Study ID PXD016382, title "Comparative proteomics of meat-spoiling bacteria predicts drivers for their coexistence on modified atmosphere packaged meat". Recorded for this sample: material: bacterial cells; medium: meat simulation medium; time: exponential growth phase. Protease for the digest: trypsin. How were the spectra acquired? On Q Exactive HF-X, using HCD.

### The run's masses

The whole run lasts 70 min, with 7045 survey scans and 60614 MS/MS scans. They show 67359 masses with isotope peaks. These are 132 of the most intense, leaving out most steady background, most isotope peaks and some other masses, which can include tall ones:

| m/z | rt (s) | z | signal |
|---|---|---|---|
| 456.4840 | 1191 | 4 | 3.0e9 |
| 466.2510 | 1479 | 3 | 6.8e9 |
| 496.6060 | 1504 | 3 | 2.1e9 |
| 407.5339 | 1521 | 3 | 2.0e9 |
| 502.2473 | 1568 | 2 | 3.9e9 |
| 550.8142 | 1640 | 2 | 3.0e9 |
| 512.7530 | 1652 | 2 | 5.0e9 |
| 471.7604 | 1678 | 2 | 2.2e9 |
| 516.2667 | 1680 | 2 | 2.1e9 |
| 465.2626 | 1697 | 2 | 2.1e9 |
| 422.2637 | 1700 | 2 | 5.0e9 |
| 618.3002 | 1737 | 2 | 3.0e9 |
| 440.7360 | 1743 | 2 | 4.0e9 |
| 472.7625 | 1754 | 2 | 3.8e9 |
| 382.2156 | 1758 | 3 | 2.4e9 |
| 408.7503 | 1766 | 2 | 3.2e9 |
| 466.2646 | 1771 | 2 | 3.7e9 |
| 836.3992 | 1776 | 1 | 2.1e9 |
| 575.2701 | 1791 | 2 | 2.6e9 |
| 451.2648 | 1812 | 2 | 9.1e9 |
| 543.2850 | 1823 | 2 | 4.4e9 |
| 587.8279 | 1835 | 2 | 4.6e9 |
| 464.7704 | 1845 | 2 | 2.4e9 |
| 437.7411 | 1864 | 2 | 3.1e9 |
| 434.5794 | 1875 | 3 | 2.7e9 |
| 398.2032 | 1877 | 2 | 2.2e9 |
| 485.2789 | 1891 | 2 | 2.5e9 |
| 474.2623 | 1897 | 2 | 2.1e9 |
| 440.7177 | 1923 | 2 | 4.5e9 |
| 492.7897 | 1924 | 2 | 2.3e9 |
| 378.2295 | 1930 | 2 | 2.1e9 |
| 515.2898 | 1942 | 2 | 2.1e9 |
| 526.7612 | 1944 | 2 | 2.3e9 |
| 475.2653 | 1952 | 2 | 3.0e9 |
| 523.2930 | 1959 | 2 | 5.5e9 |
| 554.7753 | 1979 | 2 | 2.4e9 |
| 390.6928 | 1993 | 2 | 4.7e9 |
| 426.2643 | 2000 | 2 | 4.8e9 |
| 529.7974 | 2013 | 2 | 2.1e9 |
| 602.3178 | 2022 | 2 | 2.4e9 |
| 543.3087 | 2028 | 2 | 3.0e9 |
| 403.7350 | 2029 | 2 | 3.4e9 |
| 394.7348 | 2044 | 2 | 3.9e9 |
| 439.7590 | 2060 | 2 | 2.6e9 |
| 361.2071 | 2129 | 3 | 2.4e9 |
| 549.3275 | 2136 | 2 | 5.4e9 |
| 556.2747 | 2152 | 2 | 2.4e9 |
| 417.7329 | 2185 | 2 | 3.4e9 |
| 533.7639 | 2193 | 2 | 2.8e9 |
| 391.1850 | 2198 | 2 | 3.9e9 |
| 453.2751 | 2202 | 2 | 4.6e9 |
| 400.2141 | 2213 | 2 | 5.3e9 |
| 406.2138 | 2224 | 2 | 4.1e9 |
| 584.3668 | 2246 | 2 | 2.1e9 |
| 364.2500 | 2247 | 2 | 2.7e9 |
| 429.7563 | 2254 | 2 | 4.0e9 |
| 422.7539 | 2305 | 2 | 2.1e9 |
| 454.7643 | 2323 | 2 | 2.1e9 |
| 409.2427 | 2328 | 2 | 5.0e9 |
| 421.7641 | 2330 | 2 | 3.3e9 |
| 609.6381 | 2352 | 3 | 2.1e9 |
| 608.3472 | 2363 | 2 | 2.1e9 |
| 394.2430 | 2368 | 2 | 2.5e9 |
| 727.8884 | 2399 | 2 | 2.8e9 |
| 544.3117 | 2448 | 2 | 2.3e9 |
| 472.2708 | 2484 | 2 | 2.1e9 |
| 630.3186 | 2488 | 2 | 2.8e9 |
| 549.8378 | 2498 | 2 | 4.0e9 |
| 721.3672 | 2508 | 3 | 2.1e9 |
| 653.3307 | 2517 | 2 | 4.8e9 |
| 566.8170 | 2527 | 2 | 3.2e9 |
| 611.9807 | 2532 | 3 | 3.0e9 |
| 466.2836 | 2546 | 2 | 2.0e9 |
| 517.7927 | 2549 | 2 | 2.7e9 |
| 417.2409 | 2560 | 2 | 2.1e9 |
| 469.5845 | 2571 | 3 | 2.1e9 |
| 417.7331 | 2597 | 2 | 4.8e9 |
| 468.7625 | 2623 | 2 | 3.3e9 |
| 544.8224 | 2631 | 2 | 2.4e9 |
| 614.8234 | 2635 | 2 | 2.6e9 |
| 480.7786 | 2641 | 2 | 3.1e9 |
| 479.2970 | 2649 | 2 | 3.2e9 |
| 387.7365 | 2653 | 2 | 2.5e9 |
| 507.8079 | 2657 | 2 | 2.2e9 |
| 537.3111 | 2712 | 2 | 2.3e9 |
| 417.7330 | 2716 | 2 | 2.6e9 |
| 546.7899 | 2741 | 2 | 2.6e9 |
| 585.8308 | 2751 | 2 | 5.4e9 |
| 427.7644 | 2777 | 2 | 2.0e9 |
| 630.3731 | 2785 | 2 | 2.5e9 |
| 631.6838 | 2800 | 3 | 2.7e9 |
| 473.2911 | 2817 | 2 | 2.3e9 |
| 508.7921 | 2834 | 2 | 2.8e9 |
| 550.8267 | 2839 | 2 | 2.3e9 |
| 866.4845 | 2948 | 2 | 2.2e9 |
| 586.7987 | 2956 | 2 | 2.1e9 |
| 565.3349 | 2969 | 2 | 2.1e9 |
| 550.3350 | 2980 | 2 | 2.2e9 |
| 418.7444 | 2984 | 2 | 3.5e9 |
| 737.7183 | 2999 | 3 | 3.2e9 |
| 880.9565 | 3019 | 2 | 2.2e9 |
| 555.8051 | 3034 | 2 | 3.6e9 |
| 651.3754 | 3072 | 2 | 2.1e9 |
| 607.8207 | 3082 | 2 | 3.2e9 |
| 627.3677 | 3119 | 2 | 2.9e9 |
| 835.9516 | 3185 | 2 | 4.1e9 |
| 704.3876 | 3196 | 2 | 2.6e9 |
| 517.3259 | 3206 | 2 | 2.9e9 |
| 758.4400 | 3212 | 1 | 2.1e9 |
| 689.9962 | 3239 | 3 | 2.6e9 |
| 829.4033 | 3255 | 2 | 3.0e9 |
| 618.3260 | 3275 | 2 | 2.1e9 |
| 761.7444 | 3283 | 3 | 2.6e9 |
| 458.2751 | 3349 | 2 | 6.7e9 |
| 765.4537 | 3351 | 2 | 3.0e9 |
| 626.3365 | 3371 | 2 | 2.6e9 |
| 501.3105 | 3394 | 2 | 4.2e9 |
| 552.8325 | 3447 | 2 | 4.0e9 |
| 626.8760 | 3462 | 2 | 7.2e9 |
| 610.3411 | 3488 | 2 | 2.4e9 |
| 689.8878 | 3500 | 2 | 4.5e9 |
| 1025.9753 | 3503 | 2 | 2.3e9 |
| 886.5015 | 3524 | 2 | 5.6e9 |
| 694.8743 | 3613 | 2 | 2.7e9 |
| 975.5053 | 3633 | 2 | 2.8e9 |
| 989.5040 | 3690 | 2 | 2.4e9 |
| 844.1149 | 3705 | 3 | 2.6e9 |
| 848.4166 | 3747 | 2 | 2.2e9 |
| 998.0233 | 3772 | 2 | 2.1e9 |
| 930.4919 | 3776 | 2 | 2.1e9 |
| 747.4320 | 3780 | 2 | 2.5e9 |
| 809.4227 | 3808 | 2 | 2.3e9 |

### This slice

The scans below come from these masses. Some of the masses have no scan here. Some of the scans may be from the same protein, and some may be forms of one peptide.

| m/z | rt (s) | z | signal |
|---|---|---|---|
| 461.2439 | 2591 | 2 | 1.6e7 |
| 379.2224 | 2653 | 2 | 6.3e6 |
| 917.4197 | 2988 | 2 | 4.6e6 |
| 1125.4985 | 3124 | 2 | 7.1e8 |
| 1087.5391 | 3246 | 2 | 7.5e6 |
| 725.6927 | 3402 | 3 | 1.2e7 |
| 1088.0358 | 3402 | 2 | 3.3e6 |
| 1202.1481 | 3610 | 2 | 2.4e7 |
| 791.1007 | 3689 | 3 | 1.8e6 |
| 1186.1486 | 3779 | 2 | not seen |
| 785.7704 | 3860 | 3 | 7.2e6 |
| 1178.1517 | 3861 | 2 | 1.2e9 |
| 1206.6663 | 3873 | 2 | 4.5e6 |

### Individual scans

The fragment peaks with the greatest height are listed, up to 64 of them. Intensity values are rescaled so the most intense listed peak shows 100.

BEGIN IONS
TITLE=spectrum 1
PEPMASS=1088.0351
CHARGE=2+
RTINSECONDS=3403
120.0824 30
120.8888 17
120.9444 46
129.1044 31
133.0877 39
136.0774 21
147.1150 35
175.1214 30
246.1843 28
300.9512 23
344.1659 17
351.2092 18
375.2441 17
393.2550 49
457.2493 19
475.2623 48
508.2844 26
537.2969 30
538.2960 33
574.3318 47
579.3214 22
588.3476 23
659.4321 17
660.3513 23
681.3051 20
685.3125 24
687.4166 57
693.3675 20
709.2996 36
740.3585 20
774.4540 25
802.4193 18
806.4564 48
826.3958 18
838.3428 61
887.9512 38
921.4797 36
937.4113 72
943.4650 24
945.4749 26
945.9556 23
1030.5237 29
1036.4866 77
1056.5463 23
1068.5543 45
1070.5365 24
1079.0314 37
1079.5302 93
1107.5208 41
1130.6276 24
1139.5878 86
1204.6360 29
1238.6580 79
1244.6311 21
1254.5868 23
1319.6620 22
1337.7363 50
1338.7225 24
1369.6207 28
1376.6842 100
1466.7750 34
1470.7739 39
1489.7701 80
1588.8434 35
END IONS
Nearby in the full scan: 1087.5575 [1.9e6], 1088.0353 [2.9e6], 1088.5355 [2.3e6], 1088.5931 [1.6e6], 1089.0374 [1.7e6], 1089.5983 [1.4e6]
Shortlist:
- N[Deamidated]AVDNGHEVVAFDLNADFVK (0.95)
Peaks accounted for: 120.0824 [Imm-F], 129.1044 [y1-18], 147.1150 [y1], 246.1843 [y2], 375.2441 [y3-18], 393.2550 [y3], 508.2844 [y4], 579.3214 [y5], 681.3051 [a7], 685.3125 [b13^2], 693.3675 [y6], 709.2996 [b7], 802.4193 [y14^2], 806.4564 [y7], 838.3428 [b8], 887.9512 [y16^2], 921.4797 [y8], 937.4113 [b9], 945.4749 [y17^2], 1030.5237 [y19^2], 1036.4866 [b10], 1068.5543 [y9], 1079.0314 [p-18^2], 1079.5302 [p-17^2], 1107.5208 [b11], 1139.5878 [y10], 1238.6580 [y11], 1254.5868 [b12], 1337.7363 [y12], 1369.6207 [b13], 1466.7750 [y13]

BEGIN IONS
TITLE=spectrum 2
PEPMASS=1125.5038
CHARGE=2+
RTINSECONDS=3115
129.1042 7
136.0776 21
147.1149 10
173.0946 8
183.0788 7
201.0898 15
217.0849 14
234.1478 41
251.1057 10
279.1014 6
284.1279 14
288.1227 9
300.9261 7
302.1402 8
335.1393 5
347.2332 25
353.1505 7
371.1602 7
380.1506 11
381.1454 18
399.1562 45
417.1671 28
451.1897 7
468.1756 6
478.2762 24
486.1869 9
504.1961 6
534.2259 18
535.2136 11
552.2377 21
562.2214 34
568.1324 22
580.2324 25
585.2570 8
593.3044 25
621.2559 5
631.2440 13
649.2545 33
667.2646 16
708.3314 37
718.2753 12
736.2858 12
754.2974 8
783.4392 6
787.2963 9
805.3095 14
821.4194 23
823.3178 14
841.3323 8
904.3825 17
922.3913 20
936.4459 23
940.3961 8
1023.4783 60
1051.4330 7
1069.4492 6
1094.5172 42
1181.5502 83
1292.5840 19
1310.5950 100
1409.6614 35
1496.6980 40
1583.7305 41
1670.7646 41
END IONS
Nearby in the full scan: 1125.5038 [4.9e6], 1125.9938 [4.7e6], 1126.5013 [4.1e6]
Shortlist:
- EATDYSSSVESASDIDDMLSK (0.99)
Peaks accounted for: 129.1042 [y1-18], 136.0776 [Imm-Y], 147.1149 [y1], 173.0946 [a2], 183.0788 [b2-18], 201.0898 [b2], 217.0849 [TD internal], 234.1478 [y2], 251.1057 [YS internal], 279.1014 [DY internal], 284.1279 [b3-18], 288.1227 [ATD internal], 302.1402 [b3], 347.2332 [y3], 380.1506 [TDY internal], 399.1562 [b4-18], 417.1671 [b4], 451.1897 [ATDY internal], 478.2762 [y4], 552.2377 [a5], 562.2214 [b5-18], 580.2324 [b5], 593.3044 [y5], 649.2545 [b6-18], 667.2646 [b6], 708.3314 [y6], 736.2858 [b7-18], 754.2974 [b7], 821.4194 [y7], 823.3178 [b8-18], 841.3323 [b8], 922.3913 [b9-18], 936.4459 [y8], 940.3961 [b9], 1023.4783 [y9], 1051.4330 [b10-18], 1069.4492 [b10], 1094.5172 [y10], 1181.5502 [y11], 1292.5840 [y12-18], 1310.5950 [y12], 1409.6614 [y13], 1496.6980 [y14], 1583.7305 [y15], 1670.7646 [y16]

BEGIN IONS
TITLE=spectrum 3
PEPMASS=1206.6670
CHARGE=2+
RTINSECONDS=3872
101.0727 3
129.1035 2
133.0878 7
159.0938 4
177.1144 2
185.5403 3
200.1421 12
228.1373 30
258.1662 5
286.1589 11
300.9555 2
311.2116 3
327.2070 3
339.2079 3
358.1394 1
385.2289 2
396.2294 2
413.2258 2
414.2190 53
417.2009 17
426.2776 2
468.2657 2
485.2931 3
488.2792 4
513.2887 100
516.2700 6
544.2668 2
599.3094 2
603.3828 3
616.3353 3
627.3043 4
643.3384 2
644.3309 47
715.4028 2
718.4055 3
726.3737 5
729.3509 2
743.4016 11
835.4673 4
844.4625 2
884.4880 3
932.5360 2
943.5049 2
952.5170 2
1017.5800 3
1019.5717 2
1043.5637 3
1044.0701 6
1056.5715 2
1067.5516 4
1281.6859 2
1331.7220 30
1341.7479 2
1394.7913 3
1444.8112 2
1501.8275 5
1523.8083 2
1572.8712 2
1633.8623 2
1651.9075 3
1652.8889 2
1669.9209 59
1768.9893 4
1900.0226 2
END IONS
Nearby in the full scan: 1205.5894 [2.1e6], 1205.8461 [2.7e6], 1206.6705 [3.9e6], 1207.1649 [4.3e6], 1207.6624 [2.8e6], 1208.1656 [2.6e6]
Shortlist:
- [Carbamidomethyl]-AVWVMVPAGIPTNSTIDTLIEK (0.75)
Peaks accounted for: 101.0727 [a1], 129.1035 [y1-18], 159.0938 [Imm-W], 200.1421 [a2], 228.1373 [b2], 286.1589 [VW internal], 339.2079 [PAGI internal], 385.2289 [VWV internal], 414.2190 [b3], 417.2009 [WVM internal], 485.2931 [a4], 513.2887 [b4], 516.2700 [VWVM internal], 603.3828 [y5], 616.3353 [a5], 644.3309 [b5], 715.4028 [a6], 718.4055 [y6], 743.4016 [b6], 835.4673 [y16^2], 932.5360 [y8], 1019.5717 [y9], 1331.7220 [y12], 1444.8112 [y13], 1501.8275 [y14], 1572.8712 [y15], 1651.9075 [y16-18], 1652.8889 [y16-17], 1669.9209 [y16], 1768.9893 [y17], 1900.0226 [y18]

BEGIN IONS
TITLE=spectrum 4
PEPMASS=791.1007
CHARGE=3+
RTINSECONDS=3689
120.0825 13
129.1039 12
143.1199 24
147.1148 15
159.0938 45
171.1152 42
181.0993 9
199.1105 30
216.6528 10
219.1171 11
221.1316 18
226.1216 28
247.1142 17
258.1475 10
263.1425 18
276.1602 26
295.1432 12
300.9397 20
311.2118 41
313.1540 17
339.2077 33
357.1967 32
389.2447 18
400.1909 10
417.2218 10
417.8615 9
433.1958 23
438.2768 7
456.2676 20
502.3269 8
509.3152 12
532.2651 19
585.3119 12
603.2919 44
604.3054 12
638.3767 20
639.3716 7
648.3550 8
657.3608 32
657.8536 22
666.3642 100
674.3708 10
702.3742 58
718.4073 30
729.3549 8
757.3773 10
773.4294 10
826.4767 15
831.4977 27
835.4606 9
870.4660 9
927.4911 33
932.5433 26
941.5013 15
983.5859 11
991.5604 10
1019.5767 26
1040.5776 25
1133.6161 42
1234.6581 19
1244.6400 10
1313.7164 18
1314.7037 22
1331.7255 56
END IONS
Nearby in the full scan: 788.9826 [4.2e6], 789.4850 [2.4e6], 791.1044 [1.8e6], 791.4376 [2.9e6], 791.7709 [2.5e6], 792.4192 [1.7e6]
Shortlist:
- AVWVM[Oxidation]VPAGIPTNSTIDTLIEK (0.99)
Peaks accounted for: 129.1039 [y1-18], 143.1199 [a2], 147.1148 [y1], 159.0938 [Imm-W], 171.1152 [b2], 181.0993 [PT-18 internal], 199.1105 [PT internal], 219.1171 [VM[Oxidation]-28 internal], 226.1216 [PAG internal], 247.1142 [VM[Oxidation] internal], 258.1475 [y2-18], 276.1602 [y2], 295.1432 [PTN-18 internal], 313.1540 [PTN internal], 339.2077 [PAGI internal], 357.1967 [b3], 389.2447 [y3], 400.1909 [PTNS internal], 433.1958 [WVM[Oxidation] internal], 456.2676 [b4], 502.3269 [y4], 532.2651 [VWVM[Oxidation] internal], 638.3767 [b6-64], 657.3608 [y12-18^2], 657.8536 [y12-17^2], 666.3642 [y12^2], 702.3742 [b6], 718.4073 [y6], 831.4977 [y7], 835.4606 [y16^2], 870.4660 [b8], 927.4911 [b9], 932.5433 [y8], 1019.5767 [y9], 1040.5776 [b10], 1133.6161 [y10], 1234.6581 [y11], 1313.7164 [y12-18], 1314.7037 [y12-17], 1331.7255 [y12]

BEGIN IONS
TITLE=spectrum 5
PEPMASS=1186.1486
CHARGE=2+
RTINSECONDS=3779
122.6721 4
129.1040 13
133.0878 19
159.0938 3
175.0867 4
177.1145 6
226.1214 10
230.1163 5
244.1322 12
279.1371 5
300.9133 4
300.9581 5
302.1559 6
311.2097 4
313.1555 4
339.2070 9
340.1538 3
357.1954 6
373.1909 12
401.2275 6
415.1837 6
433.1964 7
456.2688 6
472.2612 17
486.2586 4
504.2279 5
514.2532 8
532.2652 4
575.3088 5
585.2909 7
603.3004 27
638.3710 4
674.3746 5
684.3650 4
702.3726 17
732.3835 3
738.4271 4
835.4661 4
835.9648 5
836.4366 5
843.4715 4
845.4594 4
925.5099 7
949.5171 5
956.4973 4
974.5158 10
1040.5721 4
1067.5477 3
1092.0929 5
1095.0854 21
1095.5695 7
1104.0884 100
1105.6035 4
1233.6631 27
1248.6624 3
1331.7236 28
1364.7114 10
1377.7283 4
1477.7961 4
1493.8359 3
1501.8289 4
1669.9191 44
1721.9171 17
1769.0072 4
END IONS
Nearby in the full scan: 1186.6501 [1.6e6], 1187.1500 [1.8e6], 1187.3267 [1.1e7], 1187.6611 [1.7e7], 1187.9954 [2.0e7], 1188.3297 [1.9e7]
The same neutral mass as scan 4, in a different charge state. The peaks in common include scan 4's b3, b4, b6, b10, y12 and y16^2.
Shortlist:
- AVWVM[Oxidation]VPAGIPTNSTIDTLIEK (0.90)
Peaks accounted for: 129.1040 [y1-18], 159.0938 [Imm-W], 226.1214 [PAG internal], 313.1555 [PTN internal], 339.2070 [PAGI internal], 357.1954 [b3], 433.1964 [WVM[Oxidation] internal], 456.2688 [b4], 532.2652 [VWVM[Oxidation] internal], 575.3088 [a5], 585.2909 [b5-18], 603.3004 [b5], 638.3710 [b6-64], 674.3746 [a6], 684.3650 [b6-18], 702.3726 [b6], 835.4661 [y16^2], 835.9648 [y16^2 M+1], 949.5171 [y18-18^2], 1040.5721 [b10], 1092.0929 [y20-18^2], 1331.7236 [y12], 1501.8289 [y14], 1669.9191 [y16], 1769.0072 [y17]

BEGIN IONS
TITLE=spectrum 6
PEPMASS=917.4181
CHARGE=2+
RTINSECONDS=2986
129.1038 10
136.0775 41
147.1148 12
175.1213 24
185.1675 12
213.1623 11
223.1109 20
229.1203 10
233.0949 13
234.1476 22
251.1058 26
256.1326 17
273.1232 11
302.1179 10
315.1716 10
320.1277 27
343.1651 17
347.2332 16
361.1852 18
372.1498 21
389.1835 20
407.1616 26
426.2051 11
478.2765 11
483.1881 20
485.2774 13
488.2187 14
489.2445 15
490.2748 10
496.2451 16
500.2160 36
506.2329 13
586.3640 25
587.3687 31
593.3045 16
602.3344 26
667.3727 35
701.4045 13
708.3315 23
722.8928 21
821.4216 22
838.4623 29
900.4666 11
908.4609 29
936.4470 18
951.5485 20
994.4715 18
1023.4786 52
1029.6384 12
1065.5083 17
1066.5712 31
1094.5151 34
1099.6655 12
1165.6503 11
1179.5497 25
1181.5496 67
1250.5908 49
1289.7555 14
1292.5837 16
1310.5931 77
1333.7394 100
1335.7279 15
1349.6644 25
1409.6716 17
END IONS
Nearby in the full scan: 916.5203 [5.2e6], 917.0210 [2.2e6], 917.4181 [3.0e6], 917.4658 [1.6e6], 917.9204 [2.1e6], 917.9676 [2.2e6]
Relative to scan 2, this peptide measures about 416.17 Da lighter. Shared peaks include that scan's y6, y7, y8, y9, y10, y11, y12 and y13.
Shortlist:
- YSSSVESASDIDDMLSK (0.99)
Peaks accounted for: 129.1038 [y1-18], 136.0775 [Imm-Y], 147.1148 [y1], 223.1109 [a2], 233.0949 [b2-18], 234.1476 [y2], 251.1058 [b2], 320.1277 [b3-18], 347.2332 [y3], 407.1616 [b4-18], 478.2765 [y4], 506.2329 [b5-18], 593.3045 [y5], 708.3315 [y6], 821.4216 [y7], 936.4470 [y8], 1023.4786 [y9], 1094.5151 [y10], 1181.5496 [y11], 1292.5837 [y12-18], 1310.5931 [y12], 1409.6716 [y13]

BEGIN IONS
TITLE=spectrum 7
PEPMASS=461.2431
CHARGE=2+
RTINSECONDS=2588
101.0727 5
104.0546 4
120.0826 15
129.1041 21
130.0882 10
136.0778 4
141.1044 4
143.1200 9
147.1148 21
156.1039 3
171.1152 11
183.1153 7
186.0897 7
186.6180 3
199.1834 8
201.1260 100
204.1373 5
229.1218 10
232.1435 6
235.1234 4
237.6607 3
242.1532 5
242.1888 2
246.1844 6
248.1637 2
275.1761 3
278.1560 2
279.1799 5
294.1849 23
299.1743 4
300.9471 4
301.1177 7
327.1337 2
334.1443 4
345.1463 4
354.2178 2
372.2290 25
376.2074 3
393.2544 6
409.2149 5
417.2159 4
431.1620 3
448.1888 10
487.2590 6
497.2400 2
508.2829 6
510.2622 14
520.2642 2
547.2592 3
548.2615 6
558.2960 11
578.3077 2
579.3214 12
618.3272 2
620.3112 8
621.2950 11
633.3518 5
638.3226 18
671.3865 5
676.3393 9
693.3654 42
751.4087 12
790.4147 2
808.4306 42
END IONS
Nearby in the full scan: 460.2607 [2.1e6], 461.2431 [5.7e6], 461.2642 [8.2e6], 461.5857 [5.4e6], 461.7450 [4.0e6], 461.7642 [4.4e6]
Relative to scan 1, the neutral mass is about 1253.58 Da lighter. Shared peaks include that scan's y1, y2, y3, y4, y5 and y6.
Shortlist:
- DLNADFVK (0.99)
Peaks accounted for: 120.0826 [Imm-F], 129.1041 [y1-18], 130.0882 [y1-17], 147.1148 [y1], 201.1260 [a2], 229.1218 [b2], 246.1844 [y2], 299.1743 [LNA internal], 301.1177 [NAD internal], 334.1443 [ADF internal], 393.2544 [y3], 448.1888 [NADF internal], 508.2829 [y4], 579.3214 [y5], 676.3393 [y6-17], 693.3654 [y6]

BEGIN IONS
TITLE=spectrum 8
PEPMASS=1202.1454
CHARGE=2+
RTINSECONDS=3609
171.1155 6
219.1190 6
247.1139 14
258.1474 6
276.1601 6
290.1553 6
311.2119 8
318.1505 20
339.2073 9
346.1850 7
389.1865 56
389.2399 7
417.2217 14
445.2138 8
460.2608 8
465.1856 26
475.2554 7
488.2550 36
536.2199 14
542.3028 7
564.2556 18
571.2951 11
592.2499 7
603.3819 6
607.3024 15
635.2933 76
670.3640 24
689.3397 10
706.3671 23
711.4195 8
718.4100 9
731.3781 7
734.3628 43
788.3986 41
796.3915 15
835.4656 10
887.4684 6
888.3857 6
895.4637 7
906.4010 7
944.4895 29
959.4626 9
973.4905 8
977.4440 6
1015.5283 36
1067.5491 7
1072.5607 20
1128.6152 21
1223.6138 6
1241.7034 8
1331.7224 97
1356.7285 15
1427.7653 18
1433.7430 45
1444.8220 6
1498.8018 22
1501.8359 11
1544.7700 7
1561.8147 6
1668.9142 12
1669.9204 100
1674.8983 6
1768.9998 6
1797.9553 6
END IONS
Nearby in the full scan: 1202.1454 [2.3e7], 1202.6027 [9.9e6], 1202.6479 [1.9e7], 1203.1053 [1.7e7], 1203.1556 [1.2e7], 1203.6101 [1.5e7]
Compared with scan 5, this peptide measures about 31.99 Da heavier. Shared peaks include that scan's y12, y14, y16, y16^2 and y17. Moved by the same mass: that scan's b3 to 389.1865, b4 to 488.2550, b5 to 635.2933, b6 to 734.3628, b10 to 1072.5607.
Shortlist:
- AVW[Dioxidation]VM[Oxidation]VPAGIPTNSTIDTLIEK (0.90)
Peaks accounted for: 171.1155 [b2], 219.1190 [VM[Oxidation]-28 internal], 247.1139 [VM[Oxidation] internal], 258.1474 [y2-18], 276.1601 [y2], 290.1553 [VW[Dioxidation]-28 internal], 318.1505 [VW[Dioxidation] internal], 339.2073 [PAGI internal], 346.1850 [VM[Oxidation]V internal], 389.1865 [b3], 389.2399 [y3], 417.2217 [VW[Dioxidation]V internal], 460.2608 [a4], 465.1856 [W[Dioxidation]VM[Oxidation] internal], 488.2550 [b4], 564.2556 [VW[Dioxidation]VM[Oxidation] internal], 571.2951 [b5-64], 603.3819 [y5], 607.3024 [a5], 635.2933 [b5], 670.3640 [b6-64], 706.3671 [a6], 718.4100 [y6], 734.3628 [b6], 835.4656 [y16^2], 959.4626 [b9], 1072.5607 [b10], 1331.7224 [y12], 1427.7653 [y13-17], 1444.8220 [y13], 1501.8359 [y14], 1669.9204 [y16], 1768.9998 [y17]

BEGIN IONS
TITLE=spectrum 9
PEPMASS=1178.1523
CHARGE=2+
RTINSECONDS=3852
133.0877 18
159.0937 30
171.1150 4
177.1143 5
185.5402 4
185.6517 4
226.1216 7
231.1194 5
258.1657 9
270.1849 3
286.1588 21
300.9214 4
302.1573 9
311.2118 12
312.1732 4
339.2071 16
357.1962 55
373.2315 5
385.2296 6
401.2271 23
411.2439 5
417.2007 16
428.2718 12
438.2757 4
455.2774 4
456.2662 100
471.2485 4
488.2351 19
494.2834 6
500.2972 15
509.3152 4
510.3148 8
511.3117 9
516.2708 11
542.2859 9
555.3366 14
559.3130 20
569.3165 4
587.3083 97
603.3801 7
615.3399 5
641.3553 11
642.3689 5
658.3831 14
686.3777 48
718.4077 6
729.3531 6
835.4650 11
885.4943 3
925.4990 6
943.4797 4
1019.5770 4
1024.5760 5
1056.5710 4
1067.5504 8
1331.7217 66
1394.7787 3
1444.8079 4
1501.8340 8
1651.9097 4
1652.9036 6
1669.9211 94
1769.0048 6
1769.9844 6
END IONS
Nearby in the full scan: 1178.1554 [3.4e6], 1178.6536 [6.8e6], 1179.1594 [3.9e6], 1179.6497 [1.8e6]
Relative to scan 4, this peptide measures about 15.99 Da lighter. Recurring here: that scan's b2, b3, b4, y6, y9, y12 and y16^2. Shifted by that mass: scan 4's b6 to 686.3777, b10 to 1024.5760.
Shortlist:
- AVWVMVPAGIPTNSTIDTLIEK (0.99)
Peaks accounted for: 159.0937 [Imm-W], 171.1150 [b2], 226.1216 [PAG internal], 231.1194 [VM internal], 258.1657 [VW-28 internal], 286.1588 [VW internal], 339.2071 [PAGI internal], 357.1962 [b3], 385.2296 [VWV internal], 417.2007 [WVM internal], 428.2718 [a4], 456.2662 [b4], 516.2708 [VWVM internal], 559.3130 [a5], 587.3083 [b5], 603.3801 [y5], 658.3831 [a6], 686.3777 [b6], 718.4077 [y6], 835.4650 [y16^2], 1019.5770 [y9], 1024.5760 [b10], 1331.7217 [y12], 1444.8079 [y13], 1501.8340 [y14], 1651.9097 [y16-18], 1652.9036 [y16-17], 1669.9211 [y16], 1769.0048 [y17]

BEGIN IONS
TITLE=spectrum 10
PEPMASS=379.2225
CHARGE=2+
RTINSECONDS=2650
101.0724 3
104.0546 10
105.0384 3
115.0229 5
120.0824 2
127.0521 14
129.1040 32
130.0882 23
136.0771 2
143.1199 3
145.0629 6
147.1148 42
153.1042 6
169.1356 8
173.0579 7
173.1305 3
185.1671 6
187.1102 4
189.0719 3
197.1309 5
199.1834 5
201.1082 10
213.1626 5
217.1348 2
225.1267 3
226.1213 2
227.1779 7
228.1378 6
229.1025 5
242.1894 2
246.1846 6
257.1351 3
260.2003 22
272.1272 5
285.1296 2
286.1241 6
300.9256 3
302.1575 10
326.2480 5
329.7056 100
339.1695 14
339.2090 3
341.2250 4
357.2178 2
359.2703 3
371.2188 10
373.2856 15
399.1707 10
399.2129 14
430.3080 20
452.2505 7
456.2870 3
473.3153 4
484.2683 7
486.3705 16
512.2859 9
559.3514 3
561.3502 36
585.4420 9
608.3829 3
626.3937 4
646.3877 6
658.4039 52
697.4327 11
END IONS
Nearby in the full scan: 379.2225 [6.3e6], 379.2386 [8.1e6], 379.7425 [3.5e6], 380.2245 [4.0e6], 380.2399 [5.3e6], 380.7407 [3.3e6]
Shortlist:
- MGLN[Ammonia-loss]LVK (0.65)
Peaks accounted for: 104.0546 [Imm-M], 129.1040 [y1-18], 130.0882 [y1-17], 147.1148 [y1], 189.0719 [b2], 246.1846 [y2], 302.1575 [b3], 359.2703 [y3], 399.1707 [b4], 456.2870 [y4], 626.3937 [y6]

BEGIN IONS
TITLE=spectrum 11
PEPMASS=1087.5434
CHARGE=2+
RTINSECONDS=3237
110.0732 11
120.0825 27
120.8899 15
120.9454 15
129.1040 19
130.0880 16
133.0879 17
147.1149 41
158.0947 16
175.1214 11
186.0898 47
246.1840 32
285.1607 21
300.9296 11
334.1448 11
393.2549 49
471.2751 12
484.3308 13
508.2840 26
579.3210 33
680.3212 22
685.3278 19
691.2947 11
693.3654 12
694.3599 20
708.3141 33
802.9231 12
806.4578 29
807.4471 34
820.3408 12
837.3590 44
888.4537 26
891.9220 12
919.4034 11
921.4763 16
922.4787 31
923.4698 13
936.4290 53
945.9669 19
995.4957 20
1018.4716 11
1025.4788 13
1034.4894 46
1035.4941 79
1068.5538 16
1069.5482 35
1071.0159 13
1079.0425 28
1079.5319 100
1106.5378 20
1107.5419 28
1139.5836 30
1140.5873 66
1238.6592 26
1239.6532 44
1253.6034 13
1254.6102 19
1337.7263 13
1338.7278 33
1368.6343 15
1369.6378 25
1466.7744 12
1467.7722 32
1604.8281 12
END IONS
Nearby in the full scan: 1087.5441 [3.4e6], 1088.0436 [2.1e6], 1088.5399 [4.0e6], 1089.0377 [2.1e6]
Relative to scan 1, this peptide measures about 0.98 Da lighter. Recurring here: scan 1's y6, y7, y8, y9, y10, y11, y12 and y13. Shifted by that mass: that scan's b7 to 708.3141, b8 to 837.3590, b9 to 936.4290, b10 to 1035.4941, b11 to 1106.5378.
Shortlist:
- NAVDNGHEVVAFDLNADFVK (0.99)
Peaks accounted for: 110.0732 [Imm-H], 120.0825 [Imm-F], 129.1040 [y1-18], 130.0880 [y1-17], 147.1149 [y1], 158.0947 [a2], 186.0898 [b2], 246.1840 [y2], 285.1607 [b3], 334.1448 [AFD internal], 393.2549 [y3], 508.2840 [y4], 579.3210 [y5], 680.3212 [a7], 691.2947 [b7-17], 693.3654 [y6], 708.3141 [b7], 806.4578 [y7], 837.3590 [b8], 919.4034 [b9-17], 921.4763 [y8], 936.4290 [b9], 1018.4716 [b10-17], 1035.4941 [b10], 1068.5538 [y9], 1106.5378 [b11], 1139.5836 [y10], 1238.6592 [y11], 1253.6034 [b12], 1254.6102 [b12 M+1], 1337.7263 [y12], 1368.6343 [b13], 1369.6378 [b13 M+1], 1466.7744 [y13]

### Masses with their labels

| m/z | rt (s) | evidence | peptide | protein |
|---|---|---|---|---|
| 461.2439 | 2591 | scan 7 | DLNADFVK | gnd |
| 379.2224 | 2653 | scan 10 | MGLN[Ammonia-loss]LVK (uncertain) | gnd, if the peptide is right |
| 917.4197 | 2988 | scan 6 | YSSSVESASDIDDMLSK | gnd |
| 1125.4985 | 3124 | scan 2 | EATDYSSSVESASDIDDMLSK | gnd |
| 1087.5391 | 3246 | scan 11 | NAVDNGHEVVAFDLNADFVK | gnd |
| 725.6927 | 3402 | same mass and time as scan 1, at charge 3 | N[Deamidated]AVDNGHEVVAFDLNADFVK | gnd |
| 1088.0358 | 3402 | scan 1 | N[Deamidated]AVDNGHEVVAFDLNADFVK | gnd |
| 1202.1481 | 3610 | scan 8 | AVW[Dioxidation]VM[Oxidation]VPAGIPTNSTIDTLIEK | gnd |
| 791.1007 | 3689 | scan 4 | AVWVM[Oxidation]VPAGIPTNSTIDTLIEK | gnd |
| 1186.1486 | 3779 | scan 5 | AVWVM[Oxidation]VPAGIPTNSTIDTLIEK | gnd |
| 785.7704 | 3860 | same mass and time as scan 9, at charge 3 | AVWVMVPAGIPTNSTIDTLIEK | gnd |
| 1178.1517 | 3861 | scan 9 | AVWVMVPAGIPTNSTIDTLIEK | gnd |
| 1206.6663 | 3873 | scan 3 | [Carbamidomethyl]-AVWVMVPAGIPTNSTIDTLIEK (uncertain) | gnd, if the peptide is right |

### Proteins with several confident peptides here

- Scans 1, 2, 4, 5, 6, 7, 8, 9 and 11: 5 peptides of 6-phosphogluconate dehydrogenase, decarboxylating (gnd, A0A9Q3XT22). These scans cover residues 18-58 and 64-85 of its 302 residues. Scans 3 and 10 may belong here too.